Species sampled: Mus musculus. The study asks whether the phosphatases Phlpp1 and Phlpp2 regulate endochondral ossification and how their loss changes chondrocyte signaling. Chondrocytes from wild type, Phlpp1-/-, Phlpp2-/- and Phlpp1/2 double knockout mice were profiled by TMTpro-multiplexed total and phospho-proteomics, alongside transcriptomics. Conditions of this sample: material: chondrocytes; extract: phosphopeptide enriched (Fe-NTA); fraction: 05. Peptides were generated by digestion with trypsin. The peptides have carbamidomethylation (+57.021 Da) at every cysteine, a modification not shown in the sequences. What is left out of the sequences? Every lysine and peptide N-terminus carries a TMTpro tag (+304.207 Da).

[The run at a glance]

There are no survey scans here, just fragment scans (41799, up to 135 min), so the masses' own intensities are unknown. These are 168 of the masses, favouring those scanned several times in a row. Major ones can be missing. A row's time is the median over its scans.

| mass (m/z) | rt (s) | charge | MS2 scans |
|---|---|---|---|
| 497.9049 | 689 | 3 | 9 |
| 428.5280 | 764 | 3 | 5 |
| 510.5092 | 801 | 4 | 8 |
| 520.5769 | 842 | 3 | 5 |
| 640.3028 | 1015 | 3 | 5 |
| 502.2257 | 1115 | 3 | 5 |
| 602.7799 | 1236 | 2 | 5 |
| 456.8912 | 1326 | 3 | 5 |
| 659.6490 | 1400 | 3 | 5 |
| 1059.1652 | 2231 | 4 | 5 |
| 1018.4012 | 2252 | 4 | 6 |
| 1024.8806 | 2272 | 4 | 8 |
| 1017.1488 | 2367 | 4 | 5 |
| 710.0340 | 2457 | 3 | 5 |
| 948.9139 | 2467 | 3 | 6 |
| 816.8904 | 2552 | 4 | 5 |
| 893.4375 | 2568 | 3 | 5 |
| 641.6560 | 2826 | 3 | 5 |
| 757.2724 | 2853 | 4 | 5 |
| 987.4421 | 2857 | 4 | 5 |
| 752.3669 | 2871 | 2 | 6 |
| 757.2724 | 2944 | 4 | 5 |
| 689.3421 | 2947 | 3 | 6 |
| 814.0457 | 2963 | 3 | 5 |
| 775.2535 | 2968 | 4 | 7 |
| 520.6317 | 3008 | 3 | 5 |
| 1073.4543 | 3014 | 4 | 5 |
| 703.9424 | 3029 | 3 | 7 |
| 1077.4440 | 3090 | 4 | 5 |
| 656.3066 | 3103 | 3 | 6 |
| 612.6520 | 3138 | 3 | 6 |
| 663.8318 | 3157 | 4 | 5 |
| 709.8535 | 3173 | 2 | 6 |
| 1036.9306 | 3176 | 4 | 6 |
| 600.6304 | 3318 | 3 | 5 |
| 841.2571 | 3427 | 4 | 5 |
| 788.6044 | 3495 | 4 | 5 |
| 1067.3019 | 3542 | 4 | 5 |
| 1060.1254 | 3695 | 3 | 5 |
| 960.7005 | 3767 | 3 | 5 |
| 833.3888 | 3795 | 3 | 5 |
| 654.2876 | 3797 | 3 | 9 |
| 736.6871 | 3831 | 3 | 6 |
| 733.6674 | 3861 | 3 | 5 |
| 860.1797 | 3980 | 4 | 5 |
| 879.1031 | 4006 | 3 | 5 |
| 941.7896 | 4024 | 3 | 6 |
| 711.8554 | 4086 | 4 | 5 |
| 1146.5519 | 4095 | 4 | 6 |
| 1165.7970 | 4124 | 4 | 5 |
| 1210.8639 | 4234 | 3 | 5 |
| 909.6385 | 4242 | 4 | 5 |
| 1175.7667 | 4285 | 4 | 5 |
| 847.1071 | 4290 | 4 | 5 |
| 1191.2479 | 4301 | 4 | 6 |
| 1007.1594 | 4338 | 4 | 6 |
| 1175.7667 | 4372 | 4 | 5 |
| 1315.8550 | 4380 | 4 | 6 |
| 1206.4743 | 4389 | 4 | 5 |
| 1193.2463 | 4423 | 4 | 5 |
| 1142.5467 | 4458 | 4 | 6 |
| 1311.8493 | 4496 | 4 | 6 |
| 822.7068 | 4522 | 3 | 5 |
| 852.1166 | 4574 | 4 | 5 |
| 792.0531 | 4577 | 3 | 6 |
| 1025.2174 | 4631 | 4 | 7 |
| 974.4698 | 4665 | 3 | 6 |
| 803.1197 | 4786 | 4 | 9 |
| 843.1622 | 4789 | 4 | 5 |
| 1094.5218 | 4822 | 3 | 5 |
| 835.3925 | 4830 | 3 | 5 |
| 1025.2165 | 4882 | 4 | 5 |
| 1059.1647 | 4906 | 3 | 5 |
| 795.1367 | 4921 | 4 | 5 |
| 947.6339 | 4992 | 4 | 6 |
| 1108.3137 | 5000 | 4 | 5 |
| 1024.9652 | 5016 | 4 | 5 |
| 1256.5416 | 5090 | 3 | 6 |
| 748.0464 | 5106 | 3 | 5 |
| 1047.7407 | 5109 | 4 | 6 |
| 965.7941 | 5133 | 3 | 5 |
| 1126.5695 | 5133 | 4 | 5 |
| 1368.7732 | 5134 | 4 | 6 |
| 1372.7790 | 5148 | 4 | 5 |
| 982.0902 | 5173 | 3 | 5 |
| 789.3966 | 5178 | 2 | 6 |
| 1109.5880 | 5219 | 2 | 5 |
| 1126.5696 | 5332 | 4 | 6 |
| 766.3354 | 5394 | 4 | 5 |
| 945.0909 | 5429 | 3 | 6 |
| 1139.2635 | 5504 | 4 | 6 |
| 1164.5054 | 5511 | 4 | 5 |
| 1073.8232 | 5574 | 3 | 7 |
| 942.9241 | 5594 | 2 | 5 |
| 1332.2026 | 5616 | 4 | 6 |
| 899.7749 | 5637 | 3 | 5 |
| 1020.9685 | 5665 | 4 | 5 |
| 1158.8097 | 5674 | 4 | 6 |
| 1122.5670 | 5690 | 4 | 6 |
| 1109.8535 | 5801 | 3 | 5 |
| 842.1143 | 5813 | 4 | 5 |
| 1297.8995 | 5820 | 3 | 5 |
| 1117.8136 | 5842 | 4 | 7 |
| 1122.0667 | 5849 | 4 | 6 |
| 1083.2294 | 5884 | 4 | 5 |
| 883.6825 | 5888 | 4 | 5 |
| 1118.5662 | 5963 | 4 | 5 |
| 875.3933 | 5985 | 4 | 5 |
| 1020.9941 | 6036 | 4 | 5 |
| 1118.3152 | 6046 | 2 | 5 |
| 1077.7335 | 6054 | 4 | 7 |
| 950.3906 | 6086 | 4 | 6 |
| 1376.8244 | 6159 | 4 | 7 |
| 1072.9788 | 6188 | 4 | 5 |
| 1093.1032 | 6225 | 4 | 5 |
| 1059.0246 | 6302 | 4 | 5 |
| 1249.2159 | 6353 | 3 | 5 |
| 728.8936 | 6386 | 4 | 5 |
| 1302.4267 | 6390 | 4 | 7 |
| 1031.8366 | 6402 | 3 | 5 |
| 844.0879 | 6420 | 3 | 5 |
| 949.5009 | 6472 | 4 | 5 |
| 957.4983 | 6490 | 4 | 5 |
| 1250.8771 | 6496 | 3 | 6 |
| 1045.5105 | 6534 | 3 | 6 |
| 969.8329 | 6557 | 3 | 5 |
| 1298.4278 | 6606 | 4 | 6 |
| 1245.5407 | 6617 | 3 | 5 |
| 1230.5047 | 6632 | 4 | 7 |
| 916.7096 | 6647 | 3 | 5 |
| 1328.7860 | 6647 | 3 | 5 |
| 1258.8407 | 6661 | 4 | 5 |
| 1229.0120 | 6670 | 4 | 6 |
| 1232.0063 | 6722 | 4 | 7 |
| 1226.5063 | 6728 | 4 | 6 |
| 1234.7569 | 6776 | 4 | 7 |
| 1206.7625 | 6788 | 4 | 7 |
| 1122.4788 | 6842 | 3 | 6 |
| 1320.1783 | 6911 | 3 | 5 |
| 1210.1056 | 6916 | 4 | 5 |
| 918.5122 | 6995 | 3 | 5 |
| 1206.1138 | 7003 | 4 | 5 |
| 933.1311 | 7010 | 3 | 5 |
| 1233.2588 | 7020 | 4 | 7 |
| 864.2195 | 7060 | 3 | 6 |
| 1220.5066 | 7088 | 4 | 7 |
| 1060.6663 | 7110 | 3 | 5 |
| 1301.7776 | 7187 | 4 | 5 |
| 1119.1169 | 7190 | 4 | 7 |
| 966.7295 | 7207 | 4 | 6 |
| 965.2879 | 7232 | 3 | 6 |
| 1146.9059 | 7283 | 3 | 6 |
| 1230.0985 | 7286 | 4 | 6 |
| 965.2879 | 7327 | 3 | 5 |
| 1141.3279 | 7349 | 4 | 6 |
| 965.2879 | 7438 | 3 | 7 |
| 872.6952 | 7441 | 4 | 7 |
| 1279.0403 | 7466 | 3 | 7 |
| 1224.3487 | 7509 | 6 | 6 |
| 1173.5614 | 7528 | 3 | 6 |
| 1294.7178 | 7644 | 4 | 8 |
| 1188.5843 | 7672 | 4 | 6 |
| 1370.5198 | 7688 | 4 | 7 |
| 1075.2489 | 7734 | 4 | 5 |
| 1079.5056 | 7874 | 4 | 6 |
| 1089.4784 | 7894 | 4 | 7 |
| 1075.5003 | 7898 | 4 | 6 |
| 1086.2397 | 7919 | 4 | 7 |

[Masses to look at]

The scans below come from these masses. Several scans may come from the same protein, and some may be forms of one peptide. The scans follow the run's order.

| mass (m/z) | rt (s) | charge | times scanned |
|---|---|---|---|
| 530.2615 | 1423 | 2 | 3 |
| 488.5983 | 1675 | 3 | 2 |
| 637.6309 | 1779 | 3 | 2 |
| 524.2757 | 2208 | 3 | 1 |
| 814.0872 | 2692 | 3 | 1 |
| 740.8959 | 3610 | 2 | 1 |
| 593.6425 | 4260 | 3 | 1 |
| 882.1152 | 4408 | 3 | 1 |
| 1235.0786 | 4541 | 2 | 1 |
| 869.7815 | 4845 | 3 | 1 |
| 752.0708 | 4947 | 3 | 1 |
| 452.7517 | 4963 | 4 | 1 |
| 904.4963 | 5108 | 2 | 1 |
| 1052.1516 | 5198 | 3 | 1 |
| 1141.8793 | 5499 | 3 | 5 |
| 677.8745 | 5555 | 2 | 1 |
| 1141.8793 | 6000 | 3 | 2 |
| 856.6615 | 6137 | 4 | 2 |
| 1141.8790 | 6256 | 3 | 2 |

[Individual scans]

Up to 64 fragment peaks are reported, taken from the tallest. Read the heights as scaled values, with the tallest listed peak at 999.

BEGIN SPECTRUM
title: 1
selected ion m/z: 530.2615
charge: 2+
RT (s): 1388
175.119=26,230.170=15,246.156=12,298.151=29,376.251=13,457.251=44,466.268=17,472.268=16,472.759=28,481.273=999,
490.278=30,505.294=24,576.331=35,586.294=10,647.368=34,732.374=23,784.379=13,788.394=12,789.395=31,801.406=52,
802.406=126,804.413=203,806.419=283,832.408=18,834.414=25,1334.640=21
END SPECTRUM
Fragment matches: y1+ 175.119; b1+ 376.251; y5-H3PO4+ 457.251; parent-H3PO4++ 481.273; b2+ 505.294; b3+ 576.331; y6-H3PO4+ 586.294; b4+ 647.368
Hits:
- AEAAAS(+79.97)R (99%)
From: RRP15-like protein (Rrp15, Q9CYX7)

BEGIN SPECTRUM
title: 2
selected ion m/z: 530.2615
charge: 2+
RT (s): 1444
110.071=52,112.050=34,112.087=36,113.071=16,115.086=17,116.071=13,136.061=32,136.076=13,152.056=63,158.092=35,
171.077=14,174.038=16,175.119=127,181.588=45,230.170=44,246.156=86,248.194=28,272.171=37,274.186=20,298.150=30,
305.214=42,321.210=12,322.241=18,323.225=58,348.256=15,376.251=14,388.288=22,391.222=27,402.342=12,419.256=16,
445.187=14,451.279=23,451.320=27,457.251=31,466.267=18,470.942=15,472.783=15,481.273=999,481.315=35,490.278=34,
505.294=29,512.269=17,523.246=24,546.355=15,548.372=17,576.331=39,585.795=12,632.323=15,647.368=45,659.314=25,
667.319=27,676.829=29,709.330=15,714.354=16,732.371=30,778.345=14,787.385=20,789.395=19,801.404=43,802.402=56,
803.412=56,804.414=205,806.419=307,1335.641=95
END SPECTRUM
The same precursor as scan 1. Recurring here: scan 1's b1+, b2+, b3+, b4+ and y1+.
Fragment matches: Imm-R-NH3 112.087; y1-NH3+ 158.092; y1+ 175.119; intact tag 305.214; a1+ 348.256; b1+ 376.251; y5-H3PO4+ 457.251; parent-H3PO4++ 481.273; b2+ 505.294; b3+ 576.331; b4+ 647.368
Hits:
- AEAAAS(+79.97)R (98%)
From: RRP15-like protein (Rrp15, Q9CYX7)

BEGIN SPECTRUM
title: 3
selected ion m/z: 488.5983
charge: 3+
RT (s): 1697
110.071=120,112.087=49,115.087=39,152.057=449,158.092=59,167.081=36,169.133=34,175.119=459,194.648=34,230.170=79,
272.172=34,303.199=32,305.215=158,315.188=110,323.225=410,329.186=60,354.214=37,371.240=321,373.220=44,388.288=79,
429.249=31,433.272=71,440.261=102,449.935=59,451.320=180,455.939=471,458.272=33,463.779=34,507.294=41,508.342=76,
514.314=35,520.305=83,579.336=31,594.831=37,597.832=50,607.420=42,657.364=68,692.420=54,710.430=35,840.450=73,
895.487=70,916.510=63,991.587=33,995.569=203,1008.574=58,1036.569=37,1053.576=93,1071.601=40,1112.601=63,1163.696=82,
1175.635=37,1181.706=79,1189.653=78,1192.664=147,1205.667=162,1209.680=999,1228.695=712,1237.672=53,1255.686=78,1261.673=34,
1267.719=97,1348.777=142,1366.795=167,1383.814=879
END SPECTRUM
Fragment matches: Imm-H 110.071; Imm-R-NH3 112.087; y1-NH3+ 158.092; y1+ 175.119; intact tag 305.215; b3++ 329.186; y3-NH3+ 354.214; y3+ 371.240; b1+ 433.272; y4-H3PO4+ 440.261; parent-H3PO4+++ 455.939; b5++ 463.779; b2+ 520.305; b3+ 657.364; b6-H3PO4+ 995.569
Hits:
- QSHLRS(+79.97)PVR (99%)
From: Mitotic deacetylase associated SANT domain protein (Mideas, E9Q2I4)

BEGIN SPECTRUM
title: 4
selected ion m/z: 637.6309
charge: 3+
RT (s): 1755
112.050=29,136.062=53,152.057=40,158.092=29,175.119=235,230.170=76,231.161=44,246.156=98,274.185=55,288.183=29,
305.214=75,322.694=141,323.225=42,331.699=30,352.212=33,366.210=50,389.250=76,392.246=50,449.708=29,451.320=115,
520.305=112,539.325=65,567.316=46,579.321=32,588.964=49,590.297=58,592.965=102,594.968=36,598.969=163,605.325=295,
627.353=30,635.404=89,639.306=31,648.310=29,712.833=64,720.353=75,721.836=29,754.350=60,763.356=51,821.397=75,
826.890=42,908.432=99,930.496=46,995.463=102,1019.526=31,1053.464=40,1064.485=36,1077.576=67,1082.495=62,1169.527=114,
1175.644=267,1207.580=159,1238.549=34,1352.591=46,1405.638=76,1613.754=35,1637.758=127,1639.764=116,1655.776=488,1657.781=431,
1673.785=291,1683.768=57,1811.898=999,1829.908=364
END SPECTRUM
Fragment matches: y1-NH3+ 158.092; y1+ 175.119; b1++ 231.161; b2++ 288.183; intact tag 305.214; b3-H3PO4++ 322.694; b4-H3PO4++ 366.210; y3+ 389.250; b5-H2O++ 449.708; y5+ 605.325; b10-H3PO4++ 648.310; b11-H3PO4++ 712.833; y6+ 720.353; b12-H3PO4++ 763.356; y7+ 821.397; y8+ 908.432; y9+ 995.463; y10-H2O+ 1064.485; y10+ 1082.495; y11+ 1169.527; y12-H3PO4+ 1238.549; y13-H3PO4+ 1352.591
Hits:
- RNS(+79.97)SSSSTDSETLR (95%)
From: Synaptotagmin-like protein 2 (Sytl2, Q99N50)

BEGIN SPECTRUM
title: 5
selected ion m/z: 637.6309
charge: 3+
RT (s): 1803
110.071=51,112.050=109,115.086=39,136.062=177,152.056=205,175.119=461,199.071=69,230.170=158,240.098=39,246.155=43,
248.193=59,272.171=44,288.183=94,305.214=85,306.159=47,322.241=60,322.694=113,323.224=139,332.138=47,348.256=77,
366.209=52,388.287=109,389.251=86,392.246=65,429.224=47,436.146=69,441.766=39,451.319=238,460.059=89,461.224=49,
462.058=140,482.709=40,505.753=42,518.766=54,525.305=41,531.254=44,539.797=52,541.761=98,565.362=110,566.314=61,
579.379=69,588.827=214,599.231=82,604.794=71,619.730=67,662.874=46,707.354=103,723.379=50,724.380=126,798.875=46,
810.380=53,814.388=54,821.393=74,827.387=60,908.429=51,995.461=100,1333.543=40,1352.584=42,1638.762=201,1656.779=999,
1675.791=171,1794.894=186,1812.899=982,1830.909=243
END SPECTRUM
The same precursor as scan 4. The peaks in common include scan 4's b2++, y1+, y3+, y7+, y8+ and y9+.
Fragment matches: y1+ 175.119; b2++ 288.183; intact tag 305.214; b3-H3PO4++ 322.694; b4-H3PO4++ 366.209; y3+ 389.251; b9-H3PO4++ 604.794; y7+ 821.393; y8+ 908.429; y9+ 995.461; y13-H3PO4+ 1352.584
Hits:
- RNS(+79.97)SSSSTDSETLR (90%)
- RNSS(+79.97)SSSTDSETLR (10%)
From: Synaptotagmin-like protein 2 (Sytl2, Q99N50)

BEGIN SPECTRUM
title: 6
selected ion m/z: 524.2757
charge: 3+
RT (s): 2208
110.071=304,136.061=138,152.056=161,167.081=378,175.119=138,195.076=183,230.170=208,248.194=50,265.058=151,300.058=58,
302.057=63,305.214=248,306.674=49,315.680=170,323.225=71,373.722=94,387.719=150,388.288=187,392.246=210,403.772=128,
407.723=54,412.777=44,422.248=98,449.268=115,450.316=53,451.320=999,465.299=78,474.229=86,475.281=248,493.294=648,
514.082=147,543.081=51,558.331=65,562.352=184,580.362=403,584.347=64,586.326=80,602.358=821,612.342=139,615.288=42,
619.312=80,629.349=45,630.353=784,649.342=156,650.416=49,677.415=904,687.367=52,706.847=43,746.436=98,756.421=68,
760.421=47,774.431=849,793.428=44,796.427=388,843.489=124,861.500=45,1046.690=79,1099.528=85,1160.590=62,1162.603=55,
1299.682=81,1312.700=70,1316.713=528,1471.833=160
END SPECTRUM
Fragment matches: Imm-H 110.071; int PS(+79.97) 265.058; intact tag 305.214; b3-H2O++ 306.674; b3++ 315.680; y4-H3PO4++ 373.722; b1+ 392.246; y5-H3PO4++ 422.248; y1+ 451.320; a2+ 465.299; b2-H2O+ 475.281; b2+ 493.294; y2-H2O+ 562.352; y2+ 580.362; a3+ 602.358; b3-H2O+ 612.342; b3+ 630.353; y3+ 677.415; y4-H3PO4+ 746.436; b5-H3PO4+ 796.427; y5-H3PO4+ 843.489
Hits:
- STHPS(+79.97)PEK (99%)
From: C-Jun-amino-terminal kinase-interacting protein 3 (Mapk8ip3, Q9ESN9)

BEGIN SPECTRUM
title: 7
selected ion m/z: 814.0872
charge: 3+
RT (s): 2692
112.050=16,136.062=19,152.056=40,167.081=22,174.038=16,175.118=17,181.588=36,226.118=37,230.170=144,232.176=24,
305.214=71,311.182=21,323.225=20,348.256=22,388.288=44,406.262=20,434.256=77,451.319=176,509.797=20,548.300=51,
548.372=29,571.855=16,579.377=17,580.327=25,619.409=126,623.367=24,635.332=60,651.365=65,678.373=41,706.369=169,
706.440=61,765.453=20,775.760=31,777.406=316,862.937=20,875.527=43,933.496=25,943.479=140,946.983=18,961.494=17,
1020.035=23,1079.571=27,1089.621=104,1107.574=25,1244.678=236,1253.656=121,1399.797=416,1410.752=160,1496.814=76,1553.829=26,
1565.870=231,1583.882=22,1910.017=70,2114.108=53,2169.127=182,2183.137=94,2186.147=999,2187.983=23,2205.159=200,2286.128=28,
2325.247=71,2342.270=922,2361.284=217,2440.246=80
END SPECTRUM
Fragment matches: intact tag 305.214; int PGR 311.182; a1+ 406.262; b1+ 434.256; y1+ 451.319; b2+ 548.300; y3+ 619.409; y9++ 623.367; b3+ 635.332; a4+ 678.373; b4+ 706.369; y4+ 706.440; b5+ 777.406; b7-H3PO4+ 943.479; y16++ 946.983; y8+ 1089.621; b10-H3PO4+ 1253.656; y11+ 1399.797; y13-H3PO4+ 1565.870; parent+ 2440.246
Hits:
- ENSAAPS(+79.97)PGRPQSASPAK (99%)
From: Paralemmin-1 (Palm, Q9Z0P4)

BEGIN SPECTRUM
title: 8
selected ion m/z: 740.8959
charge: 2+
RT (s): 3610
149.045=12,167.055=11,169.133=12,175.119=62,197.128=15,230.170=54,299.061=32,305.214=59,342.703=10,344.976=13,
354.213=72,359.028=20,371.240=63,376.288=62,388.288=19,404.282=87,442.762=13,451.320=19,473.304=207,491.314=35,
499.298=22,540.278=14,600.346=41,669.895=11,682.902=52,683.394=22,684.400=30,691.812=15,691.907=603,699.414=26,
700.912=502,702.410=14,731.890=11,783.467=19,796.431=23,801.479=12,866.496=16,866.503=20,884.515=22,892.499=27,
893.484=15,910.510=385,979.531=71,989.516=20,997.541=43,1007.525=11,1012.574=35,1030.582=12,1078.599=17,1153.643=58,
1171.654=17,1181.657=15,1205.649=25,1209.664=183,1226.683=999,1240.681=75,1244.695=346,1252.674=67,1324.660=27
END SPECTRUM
Fragment matches: y1+ 175.119; intact tag 305.214; y3-NH3+ 354.213; y3+ 371.240; a1+ 376.288; b1+ 404.282; b2-H3PO4+ 473.304; y4+ 499.298; int PNVTQ 540.278; y5+ 600.346; b4-H3PO4+ 684.400; parent-H3PO4++ 691.907; y6+ 699.414; parent-H2O++ 731.890; b5-H3PO4+ 783.467; y7-NH3+ 796.431; b6-H3PO4+ 884.515; y8-H2O+ 892.499; y8-NH3+ 893.484; y8+ 910.510; y9-H3PO4+ 979.531; b7-H3PO4+ 1012.574
Hits:
- VS(+79.97)PNVTQPVR (99%)
From: Polynucleotide 5'-hydroxyl-kinase NOL9 (Nol9, Q3TZX8)

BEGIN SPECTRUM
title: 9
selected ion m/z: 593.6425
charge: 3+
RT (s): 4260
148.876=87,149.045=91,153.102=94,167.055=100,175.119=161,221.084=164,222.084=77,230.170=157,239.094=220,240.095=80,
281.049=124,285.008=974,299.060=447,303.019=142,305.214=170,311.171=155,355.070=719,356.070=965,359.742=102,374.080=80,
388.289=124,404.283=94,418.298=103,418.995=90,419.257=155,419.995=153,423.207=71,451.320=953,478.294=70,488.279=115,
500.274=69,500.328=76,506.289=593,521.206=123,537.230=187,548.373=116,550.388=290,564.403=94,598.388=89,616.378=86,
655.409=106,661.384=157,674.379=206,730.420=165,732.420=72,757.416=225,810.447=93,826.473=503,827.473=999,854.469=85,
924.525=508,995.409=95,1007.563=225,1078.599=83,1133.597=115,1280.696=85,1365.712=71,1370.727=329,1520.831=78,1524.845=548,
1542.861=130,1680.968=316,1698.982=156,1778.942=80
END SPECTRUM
Fragment matches: y1+ 175.119; intact tag 305.214; b1+ 419.257; a2+ 478.294; b2-H2O+ 488.279; b2+ 506.289; y5+ 616.378; b4+ 674.379; y6+ 730.420; b5-H3PO4+ 757.416; y7-NH3+ 810.447; y7+ 827.473; b6-H3PO4+ 854.469; y8+ 924.525; y9-H3PO4+ 1007.563; y10-H3PO4+ 1078.599
Hits:
- NSPAT(+79.97)PPNTLNLR (99%)
From: Amyloid beta precursor protein binding family B member 2 (Apbb2, Q9DBR4)

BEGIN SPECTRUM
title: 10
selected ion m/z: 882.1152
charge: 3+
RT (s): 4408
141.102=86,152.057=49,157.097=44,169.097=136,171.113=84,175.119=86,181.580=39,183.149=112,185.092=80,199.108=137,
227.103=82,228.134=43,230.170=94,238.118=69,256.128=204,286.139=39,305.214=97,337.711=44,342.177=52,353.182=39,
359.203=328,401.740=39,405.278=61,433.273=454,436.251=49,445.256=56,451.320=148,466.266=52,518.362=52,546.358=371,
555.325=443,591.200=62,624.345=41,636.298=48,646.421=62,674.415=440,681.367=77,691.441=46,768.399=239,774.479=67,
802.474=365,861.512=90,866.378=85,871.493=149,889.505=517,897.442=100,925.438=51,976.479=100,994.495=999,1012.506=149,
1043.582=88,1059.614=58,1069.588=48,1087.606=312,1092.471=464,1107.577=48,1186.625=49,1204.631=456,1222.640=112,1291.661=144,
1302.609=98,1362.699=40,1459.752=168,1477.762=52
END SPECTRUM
Fragment matches: int PA-CO 141.102; int SP-CO 157.097; int PA 169.097; int PT-CO 171.113; y1+ 175.119; int SP 185.092; int PT 199.108; int PE 227.103; int PAS-H2O 238.118; int PAS 256.128; int SPT 286.139; intact tag 305.214; y3-NH3+ 342.177; int PASP 353.182; y3+ 359.203; a1+ 405.278; b1+ 433.273; int PASPI 466.266; a2+ 518.362; b2+ 546.358; y5+ 555.325; y6-H3PO4+ 624.345; a3+ 646.421; b3+ 674.415; y7-H3PO4+ 681.367; y8-H3PO4+ 768.399; a4+ 774.479; b4+ 802.474; a5+ 861.512; y8+ 866.378; b5-H2O+ 871.493; b5+ 889.505; y9-H3PO4+ 897.442; y10-H3PO4+ 994.495; a7+ 1059.614; b7-H2O+ 1069.588; b7+ 1087.606; y10+ 1092.471; y11-H3PO4+ 1107.577; y12-H3PO4+ 1204.631; y13-H3PO4+ 1291.661; y12+ 1302.609; y14-H3PO4+ 1362.699; y15-H3PO4+ 1459.752
Hits:
- QLQQSPTPASPIPESGS(+79.97)PVPSR (99%)
From: Codanin-1 (Cdan1, Q8CC12)

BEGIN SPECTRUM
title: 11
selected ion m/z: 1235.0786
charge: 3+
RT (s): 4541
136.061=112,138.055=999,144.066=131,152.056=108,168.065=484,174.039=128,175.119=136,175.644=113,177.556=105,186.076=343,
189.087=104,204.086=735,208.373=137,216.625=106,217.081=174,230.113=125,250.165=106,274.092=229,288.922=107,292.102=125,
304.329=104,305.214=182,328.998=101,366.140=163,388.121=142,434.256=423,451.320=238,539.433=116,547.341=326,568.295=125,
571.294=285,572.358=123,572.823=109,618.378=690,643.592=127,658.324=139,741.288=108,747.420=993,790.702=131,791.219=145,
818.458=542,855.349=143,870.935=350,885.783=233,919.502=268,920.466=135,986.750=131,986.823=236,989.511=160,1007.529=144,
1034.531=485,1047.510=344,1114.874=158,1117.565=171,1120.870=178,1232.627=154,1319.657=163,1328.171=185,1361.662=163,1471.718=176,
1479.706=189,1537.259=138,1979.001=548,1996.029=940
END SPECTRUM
Fragment matches: -
Hits: unassigned

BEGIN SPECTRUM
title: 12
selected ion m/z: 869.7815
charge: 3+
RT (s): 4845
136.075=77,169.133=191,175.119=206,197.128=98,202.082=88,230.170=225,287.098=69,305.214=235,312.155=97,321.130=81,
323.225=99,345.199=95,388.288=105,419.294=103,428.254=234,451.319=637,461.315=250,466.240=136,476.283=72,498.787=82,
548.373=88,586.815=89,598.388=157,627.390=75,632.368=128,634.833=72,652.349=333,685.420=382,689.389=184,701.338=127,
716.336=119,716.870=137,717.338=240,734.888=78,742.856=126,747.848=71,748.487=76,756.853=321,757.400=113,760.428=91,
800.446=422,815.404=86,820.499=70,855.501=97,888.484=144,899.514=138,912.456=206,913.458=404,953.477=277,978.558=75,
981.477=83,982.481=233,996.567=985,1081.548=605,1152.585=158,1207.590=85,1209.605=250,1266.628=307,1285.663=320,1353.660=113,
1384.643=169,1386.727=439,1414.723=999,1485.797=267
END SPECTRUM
Fragment matches: int VP-CO 169.133; int VP 197.128; intact tag 305.214; int PVD 312.155; b5-H3PO4++ 428.254; y1+ 451.319; b1+ 461.315; y6++ 498.787; b8-H3PO4++ 586.815; y2+ 598.388; b3-H3PO4+ 627.390; y3+ 685.420; b10-H2O++ 747.848; b10++ 756.853; b11-H3PO4++ 757.400; y4+ 800.446; b5-H3PO4+ 855.501; y5+ 899.514; b5+ 953.477; y6-H2O+ 978.558; y6+ 996.567; b9+ 1384.643; b10-H3PO4+ 1414.723
Hits:
- RPS(+79.97)LDSTENQVPVDSFK (99%)
From: Proto-oncogene tyrosine-protein kinase receptor Ret (Ret, P35546)

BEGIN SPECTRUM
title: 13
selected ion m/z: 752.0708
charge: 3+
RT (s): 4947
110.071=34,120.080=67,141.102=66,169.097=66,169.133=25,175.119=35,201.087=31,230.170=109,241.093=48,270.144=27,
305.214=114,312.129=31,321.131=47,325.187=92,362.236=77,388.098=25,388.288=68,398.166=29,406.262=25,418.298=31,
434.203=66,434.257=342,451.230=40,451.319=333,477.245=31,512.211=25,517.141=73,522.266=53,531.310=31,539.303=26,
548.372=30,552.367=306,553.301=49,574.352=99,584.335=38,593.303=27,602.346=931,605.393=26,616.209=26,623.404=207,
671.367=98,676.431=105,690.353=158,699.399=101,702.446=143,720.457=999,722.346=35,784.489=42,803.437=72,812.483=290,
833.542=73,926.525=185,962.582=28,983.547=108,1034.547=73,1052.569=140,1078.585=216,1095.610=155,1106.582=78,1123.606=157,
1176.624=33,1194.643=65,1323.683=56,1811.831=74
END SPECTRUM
Fragment matches: int PA-CO 141.102; int PA 169.097; int AE 201.087; int PAT 270.144; intact tag 305.214; int PLN 325.187; a1+ 406.262; b1+ 434.257; y1+ 451.319; b2+ 531.310; y2+ 552.367; a3+ 574.352; b3-H2O+ 584.335; b3+ 602.346; y3-H2O+ 605.393; y3+ 623.404; b4+ 699.399; y4-H2O+ 702.446; y4+ 720.457; a5+ 784.489; b5+ 812.483; y5+ 833.542; b6+ 926.525; y6+ 962.582; b7+ 983.547; b8-H3PO4+ 1052.569; b9-H3PO4+ 1123.606; b10-H3PO4+ 1194.643; b11-H3PO4+ 1323.683
Hits:
- EPAPLNGS(+79.97)AAELPATK (99%)
From: Paralemmin-1 (Palm, Q9Z0P4)

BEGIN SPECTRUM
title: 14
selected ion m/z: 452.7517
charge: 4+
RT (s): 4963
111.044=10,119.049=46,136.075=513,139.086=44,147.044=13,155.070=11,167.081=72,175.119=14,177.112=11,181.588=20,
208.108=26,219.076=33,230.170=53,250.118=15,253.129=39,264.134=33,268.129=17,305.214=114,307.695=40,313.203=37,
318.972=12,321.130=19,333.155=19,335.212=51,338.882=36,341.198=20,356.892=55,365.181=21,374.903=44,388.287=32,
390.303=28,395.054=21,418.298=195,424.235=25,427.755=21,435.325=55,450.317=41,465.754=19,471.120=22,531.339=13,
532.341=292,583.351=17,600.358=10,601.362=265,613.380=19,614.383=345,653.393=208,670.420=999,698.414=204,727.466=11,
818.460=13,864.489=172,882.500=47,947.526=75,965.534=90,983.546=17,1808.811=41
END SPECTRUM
Fragment matches: Imm-Y 136.075; intact tag 305.214; y2++ 307.695; a1+ 390.303; b1+ 418.298; b2+ 532.341; b3-H3PO4+ 601.362; y2+ 614.383; b4-H3PO4+ 698.414; y3+ 727.466; b6-H3PO4+ 882.500; b7-H3PO4+ 983.546
Hits:
- LNS(+79.97)PPSTIYK (98%)
From: Fibronectin type III domain-containing protein 3B (Fndc3b, Q6NWW9)

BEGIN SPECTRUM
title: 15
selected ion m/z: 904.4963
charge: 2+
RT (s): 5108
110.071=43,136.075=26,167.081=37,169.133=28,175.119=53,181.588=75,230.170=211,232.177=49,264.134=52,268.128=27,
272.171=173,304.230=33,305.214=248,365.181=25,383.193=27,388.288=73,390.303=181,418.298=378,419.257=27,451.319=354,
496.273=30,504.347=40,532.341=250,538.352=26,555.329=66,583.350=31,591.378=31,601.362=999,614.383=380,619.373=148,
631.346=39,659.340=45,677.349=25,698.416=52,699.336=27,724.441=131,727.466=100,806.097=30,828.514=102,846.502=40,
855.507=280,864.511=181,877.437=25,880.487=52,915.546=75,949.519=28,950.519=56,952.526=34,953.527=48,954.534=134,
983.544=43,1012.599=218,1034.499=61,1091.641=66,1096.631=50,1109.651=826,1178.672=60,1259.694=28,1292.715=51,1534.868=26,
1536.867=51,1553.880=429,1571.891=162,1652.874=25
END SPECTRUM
The same neutral mass as scan 14, in a different charge state, but 2 min later. Recurring here: scan 14's b1+, b2+, y2+ and y3+.
Fragment matches: Imm-Y 136.075; intact tag 305.214; int PPST 383.193; a1+ 390.303; b1+ 418.298; y1+ 451.319; int PPSTI 496.273; a2+ 504.347; b2+ 532.341; y7++ 555.329; b3-H3PO4+ 601.362; y2+ 614.383; int PPSTIY 659.340; b4-H3PO4+ 698.416; b3+ 699.336; y3+ 727.466; y4+ 828.514; parent-H3PO4++ 855.507; y5+ 915.546; b7-H3PO4+ 983.544; y6+ 1012.599; y7-H2O+ 1091.641; b8-H3PO4+ 1096.631; y7+ 1109.651; y8-H3PO4+ 1178.672; b9-H3PO4+ 1259.694; y9-H3PO4+ 1292.715
Hits:
- LNS(+79.97)PPSTIYK (99%)
From: Fibronectin type III domain-containing protein 3B (Fndc3b, Q6NWW9)

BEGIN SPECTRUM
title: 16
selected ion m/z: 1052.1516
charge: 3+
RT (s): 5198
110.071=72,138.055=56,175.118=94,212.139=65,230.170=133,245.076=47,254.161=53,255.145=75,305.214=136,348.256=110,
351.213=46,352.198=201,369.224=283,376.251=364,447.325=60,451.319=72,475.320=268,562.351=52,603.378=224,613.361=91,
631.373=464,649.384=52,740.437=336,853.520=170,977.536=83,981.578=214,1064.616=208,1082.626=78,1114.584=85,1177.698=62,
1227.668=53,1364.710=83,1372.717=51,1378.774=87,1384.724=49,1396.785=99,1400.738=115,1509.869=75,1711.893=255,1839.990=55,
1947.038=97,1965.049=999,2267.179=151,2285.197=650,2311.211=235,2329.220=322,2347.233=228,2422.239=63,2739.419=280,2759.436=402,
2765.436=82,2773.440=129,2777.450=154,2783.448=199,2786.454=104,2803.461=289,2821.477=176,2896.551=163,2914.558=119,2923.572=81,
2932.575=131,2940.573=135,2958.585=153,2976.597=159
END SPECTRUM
Fragment matches: Imm-H 110.071; intact tag 305.214; a1+ 348.256; b1+ 376.251; a2+ 447.325; b2+ 475.320; b3+ 603.378; b4+ 740.437; b5+ 853.520; b6+ 981.578; b7-H2O+ 1064.616; b7+ 1082.626; b8-H2O+ 1177.698; b10-H2O+ 1378.774; b10+ 1396.785; b11+ 1509.869; b14+ 1839.990
Hits:
- AVQHLQTISNLSENQAS(+79.97)EEEDELGE (85%)
- AVQHLQTISNLS(+79.97)ENQASEEEDELGE (5%)
From: Protein phosphatase 1 regulatory subunit 1B (Ppp1r1b, Q60829)

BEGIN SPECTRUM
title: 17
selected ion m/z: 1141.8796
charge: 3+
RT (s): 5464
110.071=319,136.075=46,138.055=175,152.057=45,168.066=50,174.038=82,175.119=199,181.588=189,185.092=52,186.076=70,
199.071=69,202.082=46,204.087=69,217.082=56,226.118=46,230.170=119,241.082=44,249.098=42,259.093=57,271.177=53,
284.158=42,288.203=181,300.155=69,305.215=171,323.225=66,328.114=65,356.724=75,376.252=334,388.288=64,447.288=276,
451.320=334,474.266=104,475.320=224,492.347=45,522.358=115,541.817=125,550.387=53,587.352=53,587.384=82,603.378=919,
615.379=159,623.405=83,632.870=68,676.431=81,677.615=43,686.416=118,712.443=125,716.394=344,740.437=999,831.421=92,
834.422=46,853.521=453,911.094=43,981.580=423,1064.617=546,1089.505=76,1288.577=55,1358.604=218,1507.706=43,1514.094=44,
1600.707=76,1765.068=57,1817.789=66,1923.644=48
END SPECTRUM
Against scan 16, the neutral mass is about 269.18 Da heavier. The peaks in common include scan 16's b1+, b2+, b3+, b4+, b5+ and b6+.
Fragment matches: Imm-H 110.071; y1+ 175.119; int SE-H2O 199.071; int SN 202.082; int SE 217.082; int EE-H2O 241.082; int EE 259.093; y2-NH3+ 271.177; y2+ 288.203; int ELG 300.155; intact tag 305.215; b1+ 376.252; y4+ 474.266; b2+ 475.320; b7++ 541.817; y5+ 587.352; b3+ 603.378; b9-H2O++ 632.870; a4+ 712.443; y6+ 716.394; b4+ 740.437; y7+ 831.421; b5+ 853.521; b6+ 981.580; b7-H2O+ 1064.617; y9+ 1089.505; y12-H3PO4+ 1358.604; y14-H3PO4+ 1600.707
Hits:
- AVQHLQTISNLSENQAS(+79.97)EEEDELGELR (85%)
- AVQHLQTIS(+79.97)NLSENQASEEEDELGELR (15%)
From: Protein phosphatase 1 regulatory subunit 1B (Ppp1r1b, Q60829)

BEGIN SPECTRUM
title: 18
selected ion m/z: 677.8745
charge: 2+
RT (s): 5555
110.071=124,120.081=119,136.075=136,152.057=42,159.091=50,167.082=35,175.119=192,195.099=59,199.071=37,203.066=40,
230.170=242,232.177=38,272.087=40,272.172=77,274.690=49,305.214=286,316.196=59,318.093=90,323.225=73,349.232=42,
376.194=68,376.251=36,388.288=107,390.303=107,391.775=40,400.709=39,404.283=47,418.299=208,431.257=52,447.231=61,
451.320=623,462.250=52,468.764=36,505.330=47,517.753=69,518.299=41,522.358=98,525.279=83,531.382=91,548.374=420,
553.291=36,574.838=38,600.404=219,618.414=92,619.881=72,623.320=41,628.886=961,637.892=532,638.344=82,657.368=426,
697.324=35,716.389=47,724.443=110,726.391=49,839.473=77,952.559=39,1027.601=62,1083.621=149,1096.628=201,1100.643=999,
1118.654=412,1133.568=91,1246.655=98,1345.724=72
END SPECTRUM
Fragment matches: y1+ 175.119; intact tag 305.214; y3+ 376.194; a1+ 390.303; b1+ 418.299; y4+ 447.231; b2+ 531.382; b3-H3PO4+ 600.404; parent-H3PO4++ 628.886; y6+ 657.368; y7-H3PO4+ 726.391; y8-H3PO4+ 839.473
Hits:
- LLS(+79.97)PIASNR (99%)
From: Ribonucleoprotein PTB-binding 1 (Raver1, Q9CW46)

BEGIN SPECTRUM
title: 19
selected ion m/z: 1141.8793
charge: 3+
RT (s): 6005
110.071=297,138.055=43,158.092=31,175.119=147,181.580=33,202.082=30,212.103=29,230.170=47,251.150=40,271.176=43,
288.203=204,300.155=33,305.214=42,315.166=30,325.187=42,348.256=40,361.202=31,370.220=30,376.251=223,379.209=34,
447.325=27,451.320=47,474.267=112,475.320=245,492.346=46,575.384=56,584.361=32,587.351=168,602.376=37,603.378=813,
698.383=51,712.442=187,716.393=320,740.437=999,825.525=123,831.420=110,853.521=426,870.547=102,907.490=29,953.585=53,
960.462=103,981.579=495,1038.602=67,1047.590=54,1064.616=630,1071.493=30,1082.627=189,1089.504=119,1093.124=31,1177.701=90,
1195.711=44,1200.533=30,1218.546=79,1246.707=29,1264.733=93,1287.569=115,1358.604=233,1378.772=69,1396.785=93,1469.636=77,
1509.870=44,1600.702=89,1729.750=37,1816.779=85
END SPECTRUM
The same precursor as scan 17, but 9 min later. Shared peaks include that scan's b6+, y1+, y2+, y4+, y5+, y6+, y7+ and y9+.
Fragment matches: Imm-H 110.071; y1-NH3+ 158.092; y1+ 175.119; int SN 202.082; int HL 251.150; y2-NH3+ 271.176; y2+ 288.203; int ELG 300.155; intact tag 305.214; int ISN 315.166; a1+ 348.256; b1+ 376.251; int QHL 379.209; a2+ 447.325; y4+ 474.267; b2+ 475.320; a3+ 575.384; y5+ 587.351; b3+ 603.378; y6-H2O+ 698.383; a4+ 712.442; y6+ 716.393; b4+ 740.437; a5+ 825.525; y7+ 831.420; b5+ 853.521; a6+ 953.585; y8+ 960.462; b6+ 981.579; b7-H2O+ 1064.616; y9-H2O+ 1071.493; b7+ 1082.627; y9+ 1089.504; b8-H2O+ 1177.701; b8+ 1195.711; y10-H2O+ 1200.533; y10+ 1218.546; b9-H2O+ 1264.733; y11-H3PO4+ 1287.569; y12-H3PO4+ 1358.604; b10-H2O+ 1378.772; b10+ 1396.785; b11+ 1509.870; y14-H3PO4+ 1600.702; y15-H3PO4+ 1729.750; y16-H3PO4+ 1816.779
Hits:
- AVQHLQTISNLSENQAS(+79.97)EEEDELGELR (99%)
From: Protein phosphatase 1 regulatory subunit 1B (Ppp1r1b, Q60829)

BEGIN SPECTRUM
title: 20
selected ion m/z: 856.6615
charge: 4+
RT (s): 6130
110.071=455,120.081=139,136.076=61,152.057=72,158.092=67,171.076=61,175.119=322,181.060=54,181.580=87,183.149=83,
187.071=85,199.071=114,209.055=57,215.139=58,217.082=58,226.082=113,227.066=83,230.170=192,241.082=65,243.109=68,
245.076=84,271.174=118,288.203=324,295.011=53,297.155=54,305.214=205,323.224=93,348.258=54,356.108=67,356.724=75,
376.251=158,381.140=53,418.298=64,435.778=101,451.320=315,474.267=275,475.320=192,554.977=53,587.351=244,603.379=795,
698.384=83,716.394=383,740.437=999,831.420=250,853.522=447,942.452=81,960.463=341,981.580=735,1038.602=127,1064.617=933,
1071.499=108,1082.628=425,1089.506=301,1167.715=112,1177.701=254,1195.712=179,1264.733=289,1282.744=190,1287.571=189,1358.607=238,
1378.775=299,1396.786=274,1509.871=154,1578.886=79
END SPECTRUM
The same neutral mass as scan 17, in a different charge state, but 11 min later. The peaks in common include scan 17's b6+, y1+, y2+, y4+, y5+, y6+, y7+ and y9+.
Fragment matches: Imm-H 110.071; y1-NH3+ 158.092; y1+ 175.119; int GE 187.071; int SE-H2O 199.071; int TI 215.139; int SE 217.082; int ED-H2O 227.066; int NQ 243.109; int ED 245.076; y2-NH3+ 271.174; y2+ 288.203; intact tag 305.214; a1+ 348.258; b1+ 376.251; y4+ 474.267; b2+ 475.320; y5+ 587.351; b3+ 603.379; y6-H2O+ 698.384; y6+ 716.394; b4+ 740.437; y7+ 831.420; b5+ 853.522; y8-H2O+ 942.452; y8+ 960.463; b6+ 981.580; b7-H2O+ 1064.617; y9-H2O+ 1071.499; b7+ 1082.628; y9+ 1089.506; a8+ 1167.715; b8-H2O+ 1177.701; b8+ 1195.712; b9-H2O+ 1264.733; b9+ 1282.744; y11-H3PO4+ 1287.571; y12-H3PO4+ 1358.607; b10-H2O+ 1378.775; b10+ 1396.786; b11+ 1509.871; b12-H2O+ 1578.886
Hits:
- AVQHLQTISNLSENQAS(+79.97)EEEDELGELR (95%)
From: Protein phosphatase 1 regulatory subunit 1B (Ppp1r1b, Q60829)

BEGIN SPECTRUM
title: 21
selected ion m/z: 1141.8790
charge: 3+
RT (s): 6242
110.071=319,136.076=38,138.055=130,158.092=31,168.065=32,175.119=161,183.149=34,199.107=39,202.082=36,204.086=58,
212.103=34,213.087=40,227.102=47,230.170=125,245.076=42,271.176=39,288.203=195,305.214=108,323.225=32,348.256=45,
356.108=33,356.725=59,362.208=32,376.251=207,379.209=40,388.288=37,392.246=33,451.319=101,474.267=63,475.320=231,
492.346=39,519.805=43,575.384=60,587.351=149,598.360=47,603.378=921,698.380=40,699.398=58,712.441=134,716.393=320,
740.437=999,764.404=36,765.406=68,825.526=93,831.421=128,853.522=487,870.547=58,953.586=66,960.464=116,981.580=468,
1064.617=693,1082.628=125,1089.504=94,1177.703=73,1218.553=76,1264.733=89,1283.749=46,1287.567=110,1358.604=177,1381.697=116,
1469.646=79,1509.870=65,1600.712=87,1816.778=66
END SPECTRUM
The same precursor as scan 19, but 4 min later. Shared peaks include scan 19's y2+, y4+, y5+, y6+, y7+, y8+, y9+ and y10+.
Fragment matches: Imm-H 110.071; y1-NH3+ 158.092; y1+ 175.119; int SN 202.082; int ED 245.076; y2-NH3+ 271.176; y2+ 288.203; intact tag 305.214; a1+ 348.256; b4-NH3++ 362.208; b1+ 376.251; int QHL 379.209; y4+ 474.267; b2+ 475.320; a3+ 575.384; y5+ 587.351; b8++ 598.360; b3+ 603.378; y6-H2O+ 698.380; a4+ 712.441; y6+ 716.393; b4+ 740.437; a5+ 825.526; y7+ 831.421; b5+ 853.522; a6+ 953.586; y8+ 960.464; b6+ 981.580; b7-H2O+ 1064.617; b7+ 1082.628; y9+ 1089.504; b8-H2O+ 1177.703; y10+ 1218.553; b9-H2O+ 1264.733; y11-H3PO4+ 1287.567; y12-H3PO4+ 1358.604; b11+ 1509.870; y14-H3PO4+ 1600.712; y16-H3PO4+ 1816.778
Hits:
- AVQHLQTISNLSENQAS(+79.97)EEEDELGELR (99%)
From: Protein phosphatase 1 regulatory subunit 1B (Ppp1r1b, Q60829)

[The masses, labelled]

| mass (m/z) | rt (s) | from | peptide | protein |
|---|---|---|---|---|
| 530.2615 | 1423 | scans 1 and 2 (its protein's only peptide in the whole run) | AEAAAS(+79.97)R | Rrp15 (rests on one peptide) |
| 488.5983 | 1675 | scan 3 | QSHLRS(+79.97)PVR | Mideas |
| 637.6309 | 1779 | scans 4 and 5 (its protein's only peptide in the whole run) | RNS(+79.97)SSSSTDSETLR | Sytl2 (rests on one peptide) |
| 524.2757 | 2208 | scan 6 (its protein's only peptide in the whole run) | STHPS(+79.97)PEK | Mapk8ip3 (rests on one peptide) |
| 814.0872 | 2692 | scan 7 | ENSAAPS(+79.97)PGRPQSASPAK | Palm |
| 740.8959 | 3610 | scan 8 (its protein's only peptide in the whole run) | VS(+79.97)PNVTQPVR | Nol9 (rests on one peptide) |
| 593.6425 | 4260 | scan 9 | NSPAT(+79.97)PPNTLNLR | Apbb2 |
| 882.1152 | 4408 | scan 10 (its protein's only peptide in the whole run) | QLQQSPTPASPIPESGS(+79.97)PVPSR | Cdan1 (rests on one peptide) |
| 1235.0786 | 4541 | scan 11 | unlabelled | - |
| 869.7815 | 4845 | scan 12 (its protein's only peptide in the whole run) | RPS(+79.97)LDSTENQVPVDSFK | Ret (rests on one peptide) |
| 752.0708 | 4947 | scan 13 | EPAPLNGS(+79.97)AAELPATK | Palm |
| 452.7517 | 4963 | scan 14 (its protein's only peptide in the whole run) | LNS(+79.97)PPSTIYK | Fndc3b (rests on one peptide) |
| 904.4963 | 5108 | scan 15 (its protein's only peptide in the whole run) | LNS(+79.97)PPSTIYK | Fndc3b (rests on one peptide) |
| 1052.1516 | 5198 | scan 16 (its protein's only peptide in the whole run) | AVQHLQTISNLSENQAS(+79.97)EEEDELGE (site uncertain) | Ppp1r1b (rests on one peptide) |
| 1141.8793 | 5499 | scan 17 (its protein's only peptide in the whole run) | AVQHLQTISNLSENQAS(+79.97)EEEDELGELR (site uncertain) | Ppp1r1b (rests on one peptide) |
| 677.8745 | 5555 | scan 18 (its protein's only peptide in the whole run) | LLS(+79.97)PIASNR | Raver1 (rests on one peptide) |
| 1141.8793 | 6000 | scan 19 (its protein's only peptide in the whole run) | AVQHLQTISNLSENQAS(+79.97)EEEDELGELR | Ppp1r1b (rests on one peptide) |
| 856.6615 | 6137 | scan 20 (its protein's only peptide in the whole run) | AVQHLQTISNLSENQAS(+79.97)EEEDELGELR | Ppp1r1b (rests on one peptide) |
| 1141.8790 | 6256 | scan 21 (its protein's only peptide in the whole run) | AVQHLQTISNLSENQAS(+79.97)EEEDELGELR | Ppp1r1b (rests on one peptide) |

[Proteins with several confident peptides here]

- Scans 7 and 13: 2 peptides of Paralemmin-1 (Palm, Q9Z0P4). These scans cover residues 110-127 and 338-353 of its 383 residues.
- Scans 16, 17, 19, 20 and 21: 2 peptides of Protein phosphatase 1 regulatory subunit 1B (Ppp1r1b, Q60829). These scans cover residues 81-107 of its 194 residues.